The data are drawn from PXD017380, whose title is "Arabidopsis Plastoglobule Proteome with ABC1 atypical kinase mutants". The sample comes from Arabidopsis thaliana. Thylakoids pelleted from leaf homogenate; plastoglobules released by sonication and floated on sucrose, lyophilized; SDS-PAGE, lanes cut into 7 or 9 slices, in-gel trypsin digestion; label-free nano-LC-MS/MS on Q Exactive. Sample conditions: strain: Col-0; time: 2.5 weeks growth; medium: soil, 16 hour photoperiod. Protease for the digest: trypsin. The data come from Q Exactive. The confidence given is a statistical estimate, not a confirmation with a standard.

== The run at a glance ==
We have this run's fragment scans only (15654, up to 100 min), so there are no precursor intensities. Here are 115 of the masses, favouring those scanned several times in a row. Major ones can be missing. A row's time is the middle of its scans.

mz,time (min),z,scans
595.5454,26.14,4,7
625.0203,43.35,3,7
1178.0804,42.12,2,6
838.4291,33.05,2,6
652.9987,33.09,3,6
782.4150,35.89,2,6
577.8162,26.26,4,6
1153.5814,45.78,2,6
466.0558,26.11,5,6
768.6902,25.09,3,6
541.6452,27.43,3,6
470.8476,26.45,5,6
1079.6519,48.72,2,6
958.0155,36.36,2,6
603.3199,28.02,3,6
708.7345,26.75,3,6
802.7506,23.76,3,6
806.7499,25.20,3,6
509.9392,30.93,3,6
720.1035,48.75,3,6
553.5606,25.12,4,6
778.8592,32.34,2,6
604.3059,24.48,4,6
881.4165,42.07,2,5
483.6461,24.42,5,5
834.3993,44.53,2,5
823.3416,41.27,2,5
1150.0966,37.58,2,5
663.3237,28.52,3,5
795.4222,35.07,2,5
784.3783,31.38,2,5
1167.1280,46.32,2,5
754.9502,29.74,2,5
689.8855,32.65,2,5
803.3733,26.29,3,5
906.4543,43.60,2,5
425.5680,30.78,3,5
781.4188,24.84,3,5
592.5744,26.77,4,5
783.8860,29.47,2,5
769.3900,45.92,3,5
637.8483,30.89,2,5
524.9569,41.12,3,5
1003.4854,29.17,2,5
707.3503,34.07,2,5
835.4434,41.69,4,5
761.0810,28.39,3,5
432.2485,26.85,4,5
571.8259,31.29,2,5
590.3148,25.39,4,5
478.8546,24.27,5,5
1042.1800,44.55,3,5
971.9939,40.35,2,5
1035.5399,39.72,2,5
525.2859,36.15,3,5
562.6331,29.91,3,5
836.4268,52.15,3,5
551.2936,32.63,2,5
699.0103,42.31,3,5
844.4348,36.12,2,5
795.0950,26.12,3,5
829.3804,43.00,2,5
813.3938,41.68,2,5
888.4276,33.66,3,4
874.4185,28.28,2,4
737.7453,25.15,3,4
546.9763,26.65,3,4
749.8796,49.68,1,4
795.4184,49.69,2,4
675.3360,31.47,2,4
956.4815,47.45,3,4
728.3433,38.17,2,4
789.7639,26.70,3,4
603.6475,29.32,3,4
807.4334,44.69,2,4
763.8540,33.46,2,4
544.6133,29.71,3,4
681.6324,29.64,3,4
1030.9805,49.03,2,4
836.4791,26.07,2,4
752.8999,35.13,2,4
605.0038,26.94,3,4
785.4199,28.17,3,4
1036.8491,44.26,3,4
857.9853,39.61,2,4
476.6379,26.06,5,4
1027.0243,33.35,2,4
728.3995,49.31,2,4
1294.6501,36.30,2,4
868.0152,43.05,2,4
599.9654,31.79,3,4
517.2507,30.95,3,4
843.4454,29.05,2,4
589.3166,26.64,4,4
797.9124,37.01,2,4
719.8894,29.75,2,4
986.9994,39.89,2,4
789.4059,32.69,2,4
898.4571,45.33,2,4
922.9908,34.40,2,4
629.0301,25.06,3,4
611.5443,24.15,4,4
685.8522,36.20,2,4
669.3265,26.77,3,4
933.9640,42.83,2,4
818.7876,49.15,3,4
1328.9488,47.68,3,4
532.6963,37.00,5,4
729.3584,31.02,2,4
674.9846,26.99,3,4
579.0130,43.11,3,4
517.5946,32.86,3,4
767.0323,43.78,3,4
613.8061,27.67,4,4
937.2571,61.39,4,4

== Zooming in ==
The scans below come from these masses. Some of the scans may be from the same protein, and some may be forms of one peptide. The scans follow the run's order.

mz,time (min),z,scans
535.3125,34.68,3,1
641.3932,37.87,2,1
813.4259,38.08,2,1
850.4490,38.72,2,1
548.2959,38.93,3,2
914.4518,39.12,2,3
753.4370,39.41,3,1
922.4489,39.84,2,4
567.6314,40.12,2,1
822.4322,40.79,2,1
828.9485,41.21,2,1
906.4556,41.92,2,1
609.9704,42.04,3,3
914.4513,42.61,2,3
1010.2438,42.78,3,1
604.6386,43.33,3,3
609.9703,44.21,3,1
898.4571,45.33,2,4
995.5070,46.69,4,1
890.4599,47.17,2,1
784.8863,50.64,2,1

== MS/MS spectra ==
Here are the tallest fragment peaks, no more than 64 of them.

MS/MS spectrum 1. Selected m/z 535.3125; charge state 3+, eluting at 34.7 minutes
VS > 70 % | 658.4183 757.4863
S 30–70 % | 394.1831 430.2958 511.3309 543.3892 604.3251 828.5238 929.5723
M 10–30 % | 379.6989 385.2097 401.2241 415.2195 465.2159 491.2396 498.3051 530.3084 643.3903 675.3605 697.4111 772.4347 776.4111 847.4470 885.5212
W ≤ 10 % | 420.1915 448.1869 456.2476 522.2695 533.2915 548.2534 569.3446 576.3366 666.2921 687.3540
Fragment annotation:
b8-H2O^2	379.70
int VDIG	385.21
b4	394.18
b9-H2O^2	415.22
b5	491.24
b11-H2O^2	522.27
y5	543.39
b6	604.33
y6	658.42
b7	675.36
y7	757.49
b8	776.41
y8	828.52
b9	847.45
y9	929.57
Assignment: ANHAPIATAVDIGILK
Match probability: 99%

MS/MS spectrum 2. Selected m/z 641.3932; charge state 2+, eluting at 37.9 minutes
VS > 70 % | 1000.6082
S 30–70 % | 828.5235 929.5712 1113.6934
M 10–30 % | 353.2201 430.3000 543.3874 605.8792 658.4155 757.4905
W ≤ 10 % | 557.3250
Against scan 1, the neutral mass is about 322.14 Da lighter. Shared peaks include scan 1's y5, y6, y7, y8 and y9. Shifted by that mass: that scan's b7 to 353.22 (b4 here).
Fragment annotation:
b4	353.22
y4	430.30
y5	543.39
y12^2	605.88
y6	658.42
y7	757.49
y8	828.52
y9	929.57
y10	1000.61
y11	1113.69
Assignment: APIATAVDIGILK
Match probability: 99%

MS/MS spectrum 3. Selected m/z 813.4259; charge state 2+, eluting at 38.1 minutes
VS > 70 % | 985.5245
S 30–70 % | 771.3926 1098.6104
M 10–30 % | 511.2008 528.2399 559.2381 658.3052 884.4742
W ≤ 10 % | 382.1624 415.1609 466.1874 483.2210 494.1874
Fragment annotation:
int GNNE	415.16
b5	528.24
y5	559.24
y6	658.31
y7	771.39
y8	884.47
y9	985.52
y10	1098.61
Assignment: IGNNEITILVN[Ammonia-loss]DAEK
Match probability: 35%
Could also be: other - 65%

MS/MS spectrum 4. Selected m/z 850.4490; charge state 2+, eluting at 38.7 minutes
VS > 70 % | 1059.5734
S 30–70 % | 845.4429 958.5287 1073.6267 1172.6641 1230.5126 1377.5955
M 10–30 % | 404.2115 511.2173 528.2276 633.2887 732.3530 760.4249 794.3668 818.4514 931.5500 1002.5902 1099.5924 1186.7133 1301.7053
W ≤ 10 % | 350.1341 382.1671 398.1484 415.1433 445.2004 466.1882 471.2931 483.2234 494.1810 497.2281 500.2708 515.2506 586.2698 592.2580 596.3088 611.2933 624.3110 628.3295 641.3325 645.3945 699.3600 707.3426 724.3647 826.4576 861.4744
Fragment annotation:
y3	404.21
b5-NH3	511.22
b6-NH3	624.31
y5	633.29
b6	641.33
b7-H2O	724.36
y6	732.35
y7	845.44
y8	958.53
y9	1059.57
y10	1172.66
y11	1301.71
Assignment: IGNNEITILVNDAE[Carbamidomethyl]K
Match probability: 40%
Could also be: IGNNEITILVNDAEK[Carbamidomethyl] - 30%; IGNNEITILVND[Carbamidomethyl]AEK - 5%; other - 25%
Too few site-determining ions to place the modification firmly.

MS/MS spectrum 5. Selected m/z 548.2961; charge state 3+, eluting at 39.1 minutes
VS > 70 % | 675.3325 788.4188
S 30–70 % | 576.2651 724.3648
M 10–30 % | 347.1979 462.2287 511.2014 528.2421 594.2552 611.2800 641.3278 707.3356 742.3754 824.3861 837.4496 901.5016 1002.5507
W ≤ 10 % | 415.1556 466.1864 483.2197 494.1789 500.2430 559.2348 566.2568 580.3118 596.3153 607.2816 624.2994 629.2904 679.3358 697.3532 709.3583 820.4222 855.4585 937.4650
Fragment annotation:
y3	347.20
int GNNE	415.16
b5	528.24
y5-NH3	559.23
y5	576.27
b6-NH3	624.30
b6	641.33
y6	675.33
b7-H2O	724.36
b7	742.38
y7	788.42
b8-H2O	837.45
b8	855.46
y8	901.50
y9	1002.55
Assignment: IGNNEITILVNDAEK
Match probability: 99%

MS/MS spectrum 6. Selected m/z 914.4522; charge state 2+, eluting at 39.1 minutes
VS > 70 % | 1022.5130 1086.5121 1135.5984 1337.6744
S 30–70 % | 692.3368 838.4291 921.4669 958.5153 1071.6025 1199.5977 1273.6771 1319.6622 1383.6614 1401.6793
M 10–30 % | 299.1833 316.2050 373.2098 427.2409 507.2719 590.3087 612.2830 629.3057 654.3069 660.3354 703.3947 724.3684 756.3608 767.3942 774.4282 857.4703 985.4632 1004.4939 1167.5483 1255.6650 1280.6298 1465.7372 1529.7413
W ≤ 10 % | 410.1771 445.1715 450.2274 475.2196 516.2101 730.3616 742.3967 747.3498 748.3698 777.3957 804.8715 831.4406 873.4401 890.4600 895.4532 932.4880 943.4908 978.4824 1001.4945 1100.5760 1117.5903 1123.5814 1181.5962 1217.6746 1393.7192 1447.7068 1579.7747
Fragment annotation:
y5	507.27
y6-CH4SO	590.31
y6	654.31
y12-H2O^2	692.34
y7-CH4SO	703.39
y13-H2O^2	756.36
y7	767.39
y8-CH4SO	774.43
y8	838.43
y12-CH4SO	1337.67
y12-H2O	1383.66
y12	1401.68
y13-CH4SO	1465.74
y13	1529.74
y14-CH4SO	1579.77
Assignment: LANQWLTM[Dioxidation]ALM[Oxidation]GGFAR
Match probability: 30%
Could also be: LANQW[Dioxidation]LTMALM[Oxidation]GGFAR - 5%; other - 65%
Too few site-determining ions to place the modification firmly.

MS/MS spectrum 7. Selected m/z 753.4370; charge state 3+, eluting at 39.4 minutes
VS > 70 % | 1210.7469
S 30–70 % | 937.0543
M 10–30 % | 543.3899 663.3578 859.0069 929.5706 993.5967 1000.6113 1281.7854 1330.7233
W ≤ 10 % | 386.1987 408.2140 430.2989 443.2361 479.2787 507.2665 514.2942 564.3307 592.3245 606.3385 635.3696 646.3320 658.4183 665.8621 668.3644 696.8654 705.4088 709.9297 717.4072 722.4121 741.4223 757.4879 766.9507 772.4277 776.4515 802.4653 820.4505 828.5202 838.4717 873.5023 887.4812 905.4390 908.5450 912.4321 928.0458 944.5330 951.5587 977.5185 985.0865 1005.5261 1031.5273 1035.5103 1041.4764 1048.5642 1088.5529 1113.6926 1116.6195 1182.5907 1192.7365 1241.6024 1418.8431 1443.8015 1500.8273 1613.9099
Compared with scan 1, the neutral mass is about 654.37 Da heavier. Shared peaks include scan 1's y5, y6, y7, y8 and y9. Shifted by that mass: scan 1's b4 to 1048.56 (b11 here).
Fragment annotation:
y4	430.30
y5	543.39
y6	658.42
y14^2	709.93
y7	757.49
y15^2	766.95
y16^2	802.47
y8	828.52
y17^2	859.01
y18^2	908.55
y19-H2O^2	928.05
y9	929.57
y19^2	937.05
b10	977.52
y20-NH3^2	985.09
y20^2	993.60
y10	1000.61
b11-NH3	1031.53
b11	1048.56
y11	1113.69
y12-H2O	1192.74
y12	1210.75
y13	1281.79
y14	1418.84
Assignment: SGQIGVLANHAPIATAVDIGILK
Match probability: 99%

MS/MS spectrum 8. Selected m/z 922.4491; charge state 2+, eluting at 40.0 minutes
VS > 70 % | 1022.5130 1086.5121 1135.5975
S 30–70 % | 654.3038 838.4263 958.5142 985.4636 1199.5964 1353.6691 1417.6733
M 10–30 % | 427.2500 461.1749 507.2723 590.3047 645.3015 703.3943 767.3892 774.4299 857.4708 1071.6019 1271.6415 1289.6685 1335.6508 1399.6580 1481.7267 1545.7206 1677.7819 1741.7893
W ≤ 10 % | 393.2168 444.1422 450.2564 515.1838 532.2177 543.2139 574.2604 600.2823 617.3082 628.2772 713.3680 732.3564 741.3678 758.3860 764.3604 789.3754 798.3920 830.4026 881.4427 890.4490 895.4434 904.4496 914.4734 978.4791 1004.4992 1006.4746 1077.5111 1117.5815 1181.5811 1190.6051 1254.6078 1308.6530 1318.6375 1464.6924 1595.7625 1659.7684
Fragment annotation:
y4	450.26
y5	507.27
y6-CH4SO	590.30
y6	654.30
y7-CH4SO	703.39
y7	767.39
y8-CH4SO	774.43
y8	838.43
precursor-CH4SO^2	890.45
a8	978.48
b8	1006.47
b9	1077.51
b10	1190.61
Assignment: LNDQW[Trp->Kynurenin]LTMALM[Oxidation]GGFAR
Match probability: 30%
Could also be: other - 70%

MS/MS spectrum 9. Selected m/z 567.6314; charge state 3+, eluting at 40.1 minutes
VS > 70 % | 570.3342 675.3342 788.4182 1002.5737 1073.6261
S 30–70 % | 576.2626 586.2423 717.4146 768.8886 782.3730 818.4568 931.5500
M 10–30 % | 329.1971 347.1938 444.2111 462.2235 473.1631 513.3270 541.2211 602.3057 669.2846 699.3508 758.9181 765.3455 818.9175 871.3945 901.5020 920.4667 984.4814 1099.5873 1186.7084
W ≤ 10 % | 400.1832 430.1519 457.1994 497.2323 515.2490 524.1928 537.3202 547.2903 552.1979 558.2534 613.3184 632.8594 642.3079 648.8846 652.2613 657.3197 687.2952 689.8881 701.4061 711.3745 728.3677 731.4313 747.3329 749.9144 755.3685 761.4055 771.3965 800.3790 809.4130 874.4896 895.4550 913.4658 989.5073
Fragment annotation:
y3	347.19
int VNDA	400.18
y4-H2O	444.21
b4	457.20
y4	462.22
y5-H2O	558.25
y5	576.26
b5	586.24
y6-H2O	657.32
y6	675.33
y13-NH3^2	728.37
y7-NH3	771.40
b7-H2O	782.37
y7	788.42
b7	800.38
b8-H2O	895.46
y8	901.50
b8	913.47
Assignment: [Formyl]-ISNNEITILVNDAEK
Match probability: 45%
Could also be: IS[Formyl]NNEITILVNDAEK - 35%; other - 20%
Too few site-determining ions to place the modification firmly.

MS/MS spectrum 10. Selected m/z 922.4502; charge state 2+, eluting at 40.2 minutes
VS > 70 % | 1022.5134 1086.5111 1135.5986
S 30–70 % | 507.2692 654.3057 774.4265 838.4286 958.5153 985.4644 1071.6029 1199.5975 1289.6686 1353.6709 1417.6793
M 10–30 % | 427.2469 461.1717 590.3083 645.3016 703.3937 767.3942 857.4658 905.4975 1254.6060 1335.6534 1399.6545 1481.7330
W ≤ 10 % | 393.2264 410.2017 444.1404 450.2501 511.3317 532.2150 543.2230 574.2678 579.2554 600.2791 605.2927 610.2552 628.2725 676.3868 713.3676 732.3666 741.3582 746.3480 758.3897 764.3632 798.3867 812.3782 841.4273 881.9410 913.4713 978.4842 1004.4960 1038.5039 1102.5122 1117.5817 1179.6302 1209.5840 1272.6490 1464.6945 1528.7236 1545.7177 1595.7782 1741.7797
Fragment annotation:
y3	393.23
y4	450.25
y5	507.27
y6-CH4SO	590.31
y6	654.31
y7-CH4SO	703.39
y7	767.39
y8-CH4SO	774.43
y8	838.43
Assignment: LNDQW[Trp->Kynurenin]LTMALM[Oxidation]GGFAR
Match probability: 30%
Could also be: other - 70%

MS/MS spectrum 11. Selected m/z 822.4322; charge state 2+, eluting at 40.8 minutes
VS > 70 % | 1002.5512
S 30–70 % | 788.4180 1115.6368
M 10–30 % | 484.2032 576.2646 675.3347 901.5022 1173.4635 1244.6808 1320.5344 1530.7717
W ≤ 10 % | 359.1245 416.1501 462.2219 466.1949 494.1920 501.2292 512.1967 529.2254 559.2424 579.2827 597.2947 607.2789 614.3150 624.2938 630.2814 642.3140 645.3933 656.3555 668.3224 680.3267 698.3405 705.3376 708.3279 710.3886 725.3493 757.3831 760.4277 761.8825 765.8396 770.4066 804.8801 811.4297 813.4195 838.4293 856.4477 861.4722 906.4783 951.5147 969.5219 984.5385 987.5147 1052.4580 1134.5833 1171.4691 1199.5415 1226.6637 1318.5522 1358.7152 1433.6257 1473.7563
Relative to scan 5, this peptide measures about 0.98 Da heavier. The peaks in common include scan 5's y5, y6, y7, y8 and y9. Moved by the same mass: that scan's b5 to 529.23, b6 to 642.31, b8 to 856.45.
Fragment annotation:
int N[Deamidated]NE	359.12
y4	462.22
a5	501.23
b5-NH3	512.20
b5	529.23
y5-NH3	559.24
y5	576.26
a6	614.32
b6	642.31
y6	675.33
b7-H2O	725.35
y14-NH3^2	757.38
y7-H2O	770.41
y7	788.42
precursor-H2O^2	813.42
b8-H2O	838.43
b8	856.45
y8	901.50
b9-H2O	951.51
b9	969.52
y9-H2O	984.54
y9	1002.55
y10	1115.64
y11-H2O	1226.66
y11	1244.68
y12	1358.72
y13	1473.76
y14	1530.77
Assignment: IGN[Deamidated]NEITILVNDAEK
Match probability: 95%

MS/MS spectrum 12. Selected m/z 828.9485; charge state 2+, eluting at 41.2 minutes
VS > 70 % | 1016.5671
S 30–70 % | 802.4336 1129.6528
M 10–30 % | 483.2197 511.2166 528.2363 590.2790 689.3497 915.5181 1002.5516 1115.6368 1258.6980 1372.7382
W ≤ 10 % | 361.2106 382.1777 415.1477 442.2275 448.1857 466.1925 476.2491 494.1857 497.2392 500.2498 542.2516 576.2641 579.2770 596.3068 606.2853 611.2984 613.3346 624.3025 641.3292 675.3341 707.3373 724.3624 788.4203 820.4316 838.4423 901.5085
Against scan 5, this peptide measures about 14.02 Da heavier. Recurring here: scan 5's b6. Moved by the same mass: scan 5's y3 to 361.21, y5 to 590.28, y6 to 689.35, y7 to 802.43, y8 to 915.52.
Fragment annotation:
y3	361.21
b4-NH3	382.18
b5-NH3	511.22
y5	590.28
a6	613.33
b6-NH3	624.30
b6	641.33
y6	689.35
b7-H2O	724.36
y7	802.43
precursor-NH3^2	820.43
b8-NH3	838.44
y8	915.52
y9	1016.57
y10	1129.65
y11	1258.70
y12	1372.74
Assignment: IGNNEITILVNDAE[Methyl]K
Match probability: 80%
Could also be: other - 20%

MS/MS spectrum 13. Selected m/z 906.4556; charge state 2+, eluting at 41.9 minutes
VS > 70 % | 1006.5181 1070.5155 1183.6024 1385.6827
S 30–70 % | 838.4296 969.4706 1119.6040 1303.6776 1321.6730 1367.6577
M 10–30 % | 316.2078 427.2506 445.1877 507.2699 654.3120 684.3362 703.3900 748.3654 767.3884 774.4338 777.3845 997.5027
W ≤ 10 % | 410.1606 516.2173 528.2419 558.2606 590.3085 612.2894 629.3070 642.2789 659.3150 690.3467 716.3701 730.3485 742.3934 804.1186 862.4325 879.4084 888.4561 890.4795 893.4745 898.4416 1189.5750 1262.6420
Fragment annotation:
int NQW[Oxidation]	445.19
y5	507.27
y6-CH4SO	590.31
b5	629.31
y6	654.31
y12-H2O^2	684.34
y7-CH4SO	703.39
b6	742.39
y13-H2O^2	748.37
y7	767.39
y8-CH4SO	774.43
y8	838.43
y9	969.47
y10-CH4SO	1006.52
y10	1070.52
y11-CH4SO	1119.60
y11	1183.60
y12-CH4SO	1321.67
y12-H2O	1367.66
y12	1385.68
Assignment: LANQW[Oxidation]LTMALM[Oxidation]GGFAR
Match probability: 90%

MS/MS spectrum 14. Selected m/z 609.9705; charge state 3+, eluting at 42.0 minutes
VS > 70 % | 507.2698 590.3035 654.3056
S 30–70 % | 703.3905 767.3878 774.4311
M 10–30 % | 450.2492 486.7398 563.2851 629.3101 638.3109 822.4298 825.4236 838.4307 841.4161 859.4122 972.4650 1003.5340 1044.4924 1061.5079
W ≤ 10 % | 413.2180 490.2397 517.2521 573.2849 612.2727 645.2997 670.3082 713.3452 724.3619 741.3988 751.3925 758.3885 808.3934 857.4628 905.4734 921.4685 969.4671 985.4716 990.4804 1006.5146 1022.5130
Against scan 13, this peptide measures about 15.99 Da heavier. Shared peaks include scan 13's y5, y6, y7, y8 and y9. Shifted by that mass: scan 13's b5 to 645.30, b6 to 758.39.
Fragment annotation:
y4	450.25
y5-NH3	490.24
y5	507.27
y6-CH4SO	590.30
b5	645.30
y6	654.31
y7-CH4SO	703.39
b6	758.39
y7	767.39
y8-CH4SO	774.43
y8	838.43
b7-H2O	841.42
y9-CH4SO	905.47
y9	969.47
b8-H2O	972.47
b8	990.48
y10-CH4SO	1006.51
b9-NH3	1044.49
b9	1061.51
Assignment: LANQW[Dioxidation]LTMALM[Oxidation]GGFAR
Match probability: 85%
Could also be: other - 15%

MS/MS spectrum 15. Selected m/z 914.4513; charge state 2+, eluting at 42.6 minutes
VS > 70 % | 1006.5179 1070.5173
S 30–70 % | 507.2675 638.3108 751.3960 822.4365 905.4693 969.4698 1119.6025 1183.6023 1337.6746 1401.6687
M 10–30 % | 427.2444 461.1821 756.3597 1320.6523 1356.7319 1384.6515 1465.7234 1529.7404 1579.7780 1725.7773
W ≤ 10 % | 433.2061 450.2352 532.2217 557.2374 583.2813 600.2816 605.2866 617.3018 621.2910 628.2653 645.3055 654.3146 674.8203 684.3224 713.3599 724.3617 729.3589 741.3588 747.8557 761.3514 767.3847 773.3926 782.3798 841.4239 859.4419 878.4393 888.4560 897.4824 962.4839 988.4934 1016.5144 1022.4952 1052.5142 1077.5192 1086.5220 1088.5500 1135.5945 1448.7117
The same neutral mass as scan 14, at another charge. A modification may sit on another residue here, which would move the fragments between the two sites. Recurring here: scan 14's b5, y5 and y9.
Fragment annotation:
int NQW[Dioxidation]	461.18
y5	507.27
int ANQW[Dioxidation]	532.22
y6-NH3	621.29
b5-NH3	628.27
y6	638.31
b5	645.31
b6-NH3	741.36
y7	751.40
y13-H2O^2	756.36
y8	822.44
b7-H2O	841.42
b7	859.44
y9-CH4SO	905.47
y9	969.47
y10-CH4SO	1006.52
y10-H2O	1052.51
y10	1070.52
b9	1077.52
y11-CH4SO	1119.60
y11	1183.60
y12-CH4SO	1337.67
y12-NH3	1384.65
y12	1401.67
y13	1529.74
y14-CH4SO	1579.78
Assignment: LANQW[Dioxidation]LTM[Oxidation]ALMGGFAR
Match probability: 90%

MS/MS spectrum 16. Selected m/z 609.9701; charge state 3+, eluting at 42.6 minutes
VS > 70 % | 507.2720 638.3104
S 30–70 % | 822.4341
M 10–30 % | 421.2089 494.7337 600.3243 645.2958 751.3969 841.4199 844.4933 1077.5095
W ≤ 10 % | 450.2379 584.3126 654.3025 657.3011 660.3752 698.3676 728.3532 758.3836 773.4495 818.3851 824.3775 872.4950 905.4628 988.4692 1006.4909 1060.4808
Fragment annotation:
y5	507.27
y6	638.31
b5	645.30
y7	751.40
b6	758.38
y8	822.43
b7-H2O	841.42
b8-H2O	988.47
b9-NH3	1060.48
b9	1077.51
Assignment: LANQW[Dioxidation]LTM[Oxidation]ALMGGFAR
Match probability: 35%
Could also be: other - 65%

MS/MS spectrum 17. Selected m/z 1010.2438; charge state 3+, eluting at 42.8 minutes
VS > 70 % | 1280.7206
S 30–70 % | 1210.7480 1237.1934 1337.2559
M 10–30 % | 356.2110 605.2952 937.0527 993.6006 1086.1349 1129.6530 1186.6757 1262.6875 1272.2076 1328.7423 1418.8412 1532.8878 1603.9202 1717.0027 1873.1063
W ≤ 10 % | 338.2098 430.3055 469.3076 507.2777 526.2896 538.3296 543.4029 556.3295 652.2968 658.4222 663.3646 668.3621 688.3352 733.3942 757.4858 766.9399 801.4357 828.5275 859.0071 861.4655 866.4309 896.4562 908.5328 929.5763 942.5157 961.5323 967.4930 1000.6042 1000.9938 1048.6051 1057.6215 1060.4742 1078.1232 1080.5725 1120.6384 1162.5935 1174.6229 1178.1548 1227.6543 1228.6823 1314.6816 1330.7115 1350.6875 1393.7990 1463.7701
Against scan 7, the neutral mass is about 770.42 Da heavier. The peaks in common include scan 7's y10, y12, y14, y15^2, y17^2, y18^2, y19^2 and y20^2.
Fragment annotation:
b3-H2O	338.21
b3	356.21
y4	430.31
b4	469.31
b5-H2O	538.33
b5	556.33
y6	658.42
y7	757.49
y15^2	766.94
y8	828.53
y17^2	859.01
y18^2	908.53
y9	929.58
y19^2	937.05
y20^2	993.60
y10	1000.60
y21-H2O^2	1048.61
y21^2	1057.62
y22^2	1086.13
y23-H2O^2	1120.64
y23^2	1129.65
y24-NH3^2	1178.15
y24^2	1186.68
y12	1210.75
y25-NH3^2	1228.68
y25^2	1237.19
y26-NH3^2	1272.21
y26^2	1280.72
b27^2	1328.74
y27^2	1337.26
y28^2	1393.80
y14	1418.84
y15	1532.89
y16	1603.92
y17	1717.00
y19	1873.11
Assignment: EIILSTNSGQIGVLANHAPIATAVDIGILK
Match probability: 99%

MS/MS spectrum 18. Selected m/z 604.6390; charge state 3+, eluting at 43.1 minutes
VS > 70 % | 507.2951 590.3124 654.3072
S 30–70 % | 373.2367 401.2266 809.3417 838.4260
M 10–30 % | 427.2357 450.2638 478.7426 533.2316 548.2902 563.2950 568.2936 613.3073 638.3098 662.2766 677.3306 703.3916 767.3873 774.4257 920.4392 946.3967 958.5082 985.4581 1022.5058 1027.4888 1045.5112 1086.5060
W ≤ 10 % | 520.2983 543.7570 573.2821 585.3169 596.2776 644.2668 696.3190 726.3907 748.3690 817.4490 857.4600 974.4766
Same neutral mass as scan 13, at another charge. A modification may sit on another residue here, which would move the fragments between the two sites. Recurring here: scan 13's y6, y7 and y8.
Fragment annotation:
b4	427.24
y10^2	543.76
a5	585.32
b5-NH3	596.28
b5	613.31
y6	654.31
y7-CH4SO	703.39
b6	726.39
y13-H2O^2	748.37
y7	767.39
y8-CH4SO	774.43
y8	838.43
b8	974.48
y9	985.46
y10-CH4SO	1022.51
b9	1045.51
y10	1086.51
Assignment: LANQWLTM[Oxidation]ALM[Oxidation]GGFAR
Match probability: 90%

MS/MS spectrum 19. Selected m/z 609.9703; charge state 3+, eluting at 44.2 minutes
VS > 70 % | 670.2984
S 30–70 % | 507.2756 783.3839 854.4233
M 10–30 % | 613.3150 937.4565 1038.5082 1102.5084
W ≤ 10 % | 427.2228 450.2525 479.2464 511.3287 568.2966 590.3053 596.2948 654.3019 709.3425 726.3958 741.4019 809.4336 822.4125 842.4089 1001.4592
Compared with scan 13, the neutral mass is about 15.99 Da heavier. Recurring here: scan 13's y5. Moved by the same mass: that scan's y6 to 670.30, y7 to 783.38, y8 to 854.42.
Fragment annotation:
b4	427.22
y4	450.25
y5	507.28
b5-NH3	596.29
b5	613.32
y6	670.30
b6	726.40
y7	783.38
b7-H2O	809.43
y8	854.42
y9-CH4SO	937.46
y9	1001.46
y10-CH4SO	1038.51
y10	1102.51
Assignment: LANQWLTM[Oxidation]ALM[Dioxidation]GGFAR
Match probability: 90%

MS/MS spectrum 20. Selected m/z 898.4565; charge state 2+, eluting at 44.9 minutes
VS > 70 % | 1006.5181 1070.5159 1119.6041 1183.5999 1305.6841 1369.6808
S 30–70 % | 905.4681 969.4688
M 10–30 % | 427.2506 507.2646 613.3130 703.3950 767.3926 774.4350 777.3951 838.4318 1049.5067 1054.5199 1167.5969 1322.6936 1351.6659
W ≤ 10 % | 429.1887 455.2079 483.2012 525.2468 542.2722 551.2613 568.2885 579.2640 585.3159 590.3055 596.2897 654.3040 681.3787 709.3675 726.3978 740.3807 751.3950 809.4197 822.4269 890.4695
Against scan 18, the neutral mass is about 16.00 Da lighter. Shared peaks include that scan's b5, b6, y6, y7 and y8. Moved by the same mass: that scan's y9 to 969.47, y10 to 1070.52.
Fragment annotation:
int NQW	429.19
y5	507.26
int NQWL	542.27
a5	585.32
y6-CH4SO	590.31
b5-NH3	596.29
b5	613.31
y6	654.30
y7-CH4SO	703.40
b6-NH3	709.37
b6	726.40
y7	767.39
y8	838.43
y9-CH4SO	905.47
y9	969.47
y10-CH4SO	1006.52
y10	1070.52
y11-CH4SO	1119.60
y11	1183.60
y12-CH4SO	1305.68
y12-H2O	1351.67
y12	1369.68
Assignment: LANQWLTMALM[Oxidation]GGFAR
Match probability: 99%

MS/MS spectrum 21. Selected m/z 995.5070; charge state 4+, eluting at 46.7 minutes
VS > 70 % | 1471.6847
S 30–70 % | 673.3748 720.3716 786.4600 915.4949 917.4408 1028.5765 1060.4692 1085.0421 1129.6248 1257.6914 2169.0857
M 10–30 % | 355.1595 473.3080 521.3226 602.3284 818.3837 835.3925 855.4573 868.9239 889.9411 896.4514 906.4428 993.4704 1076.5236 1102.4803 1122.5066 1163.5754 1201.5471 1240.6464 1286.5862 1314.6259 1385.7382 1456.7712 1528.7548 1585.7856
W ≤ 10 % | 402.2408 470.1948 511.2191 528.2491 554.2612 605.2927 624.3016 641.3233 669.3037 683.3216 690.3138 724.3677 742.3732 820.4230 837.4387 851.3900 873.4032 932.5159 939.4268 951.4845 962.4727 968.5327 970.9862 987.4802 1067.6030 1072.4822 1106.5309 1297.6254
Relative to scan 5, this peptide measures about 2336.13 Da heavier. The peaks in common include that scan's b5, b6, b7 and b8.
Fragment annotation:
int PQE	355.16
y3	402.24
b5-NH3	511.22
b5	528.25
int PQEAQ	554.26
y5	602.33
b6-NH3	624.30
b6	641.32
y6	673.37
y13-NH3^2	720.37
b7-H2O	724.37
b7	742.37
y7	786.46
b8-H2O	837.44
b8	855.46
y8	915.49
b18-NH3^2	962.47
b9	968.53
b18^2	970.99
y9	1028.58
b10	1067.60
b20-NH3^2	1076.52
b20^2	1085.04
y10	1129.62
y11-NH3	1240.65
y11	1257.69
b24^2	1297.63
y12	1385.74
y13	1456.77
b20	2169.09
Assignment: IGNNEITILVNDAEKNSDIDPQEAQQTLEIAEANLR
Match probability: 99%

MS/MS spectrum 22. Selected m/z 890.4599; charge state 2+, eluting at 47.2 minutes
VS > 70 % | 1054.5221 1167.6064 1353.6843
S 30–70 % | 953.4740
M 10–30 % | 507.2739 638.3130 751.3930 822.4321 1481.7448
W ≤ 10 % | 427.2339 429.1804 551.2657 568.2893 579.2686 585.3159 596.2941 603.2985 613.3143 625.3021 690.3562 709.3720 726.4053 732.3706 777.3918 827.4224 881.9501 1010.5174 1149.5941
Compared with scan 20, the neutral mass is about 15.99 Da lighter. Recurring here: that scan's b5, b6 and y5. Moved by the same mass: scan 20's y6 to 638.31, y7 to 751.39, y8 to 822.43, y9 to 953.47, y10 to 1054.52.
Fragment annotation:
b4	427.23
y5	507.27
a5	585.32
b5-NH3	596.29
b5	613.31
y6	638.31
b6-NH3	709.37
b6	726.41
y13-H2O^2	732.37
y7	751.39
y8	822.43
precursor-NH3^2	881.95
y9	953.47
y10	1054.52
y11-H2O	1149.59
y11	1167.61
y12	1353.68
y13	1481.74
Assignment: LANQWLTMALMGGFAR
Match probability: 99%

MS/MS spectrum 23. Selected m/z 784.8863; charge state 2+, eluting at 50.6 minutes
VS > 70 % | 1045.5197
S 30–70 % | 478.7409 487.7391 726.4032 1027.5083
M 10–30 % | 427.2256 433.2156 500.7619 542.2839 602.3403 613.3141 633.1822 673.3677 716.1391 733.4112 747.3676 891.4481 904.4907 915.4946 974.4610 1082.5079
Relative to scan 18, this peptide measures about 243.14 Da lighter. Shared peaks include that scan's b4, b5, b6, b8 and b9.
Fragment annotation:
b4	427.23
int LTM[Oxidation]A	433.22
b5	613.31
b6	726.40
b8	974.46
b9-H2O	1027.51
b9	1045.52
Assignment: LANQWLTM[Oxidation]ALMGGF
Match probability: 60%
Could also be: other - 40%

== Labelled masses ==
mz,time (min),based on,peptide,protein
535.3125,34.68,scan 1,ANHAPIATAVDIGILK,atpE
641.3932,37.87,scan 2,APIATAVDIGILK,atpE
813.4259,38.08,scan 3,IGNNEITILVN[Ammonia-loss]DAEK (only a guess),"atpE, if the peptide is right"
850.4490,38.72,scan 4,IGNNEITILVNDAE[Carbamidomethyl]K (only a guess),"atpE, if the peptide is right"
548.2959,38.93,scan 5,IGNNEITILVNDAEK,atpE
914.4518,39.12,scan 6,LANQWLTM[Dioxidation]ALM[Oxidation]GGFAR (only a guess),"atpE, if the peptide is right"
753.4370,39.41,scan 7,SGQIGVLANHAPIATAVDIGILK,atpE
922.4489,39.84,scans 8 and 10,LNDQW[Trp->Kynurenin]LTMALM[Oxidation]GGFAR (only a guess),"a variant or close relative of atpE, if the peptide is right"
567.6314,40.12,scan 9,[Formyl]-ISNNEITILVNDAEK (only a guess),"a variant or close relative of atpE, if the peptide is right"
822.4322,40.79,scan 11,IGN[Deamidated]NEITILVNDAEK,atpE
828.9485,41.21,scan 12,IGNNEITILVNDAE[Methyl]K (uncertain),"atpE, if the peptide is right"
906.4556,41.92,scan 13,LANQW[Oxidation]LTMALM[Oxidation]GGFAR,atpE
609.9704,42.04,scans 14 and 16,LANQW[Dioxidation]LTMALM[Oxidation]GGFAR,atpE
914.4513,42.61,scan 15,LANQW[Dioxidation]LTM[Oxidation]ALMGGFAR,atpE
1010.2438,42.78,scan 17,EIILSTNSGQIGVLANHAPIATAVDIGILK,atpE
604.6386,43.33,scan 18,LANQWLTM[Oxidation]ALM[Oxidation]GGFAR,atpE
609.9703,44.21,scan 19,LANQWLTM[Oxidation]ALM[Dioxidation]GGFAR,atpE
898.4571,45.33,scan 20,LANQWLTMALM[Oxidation]GGFAR,atpE
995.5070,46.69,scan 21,IGNNEITILVNDAEKNSDIDPQEAQQTLEIAEANLR,atpE
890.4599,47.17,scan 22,LANQWLTMALMGGFAR,atpE
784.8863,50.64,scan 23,LANQWLTM[Oxidation]ALMGGF (uncertain),"atpE, if the peptide is right"

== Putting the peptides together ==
- Scans 1, 2, 5, 7, 11, 13, 14, 15, 17, 18, 19, 20, 21 and 22: 7 peptides of ATP synthase epsilon chain, chloroplastic (atpE, P09468). These scans cover residues 21-50 and 53-104 of its 132 residues. Scans 3, 4, 6, 8, 9, 10, 12, 16 and 23 may belong here too.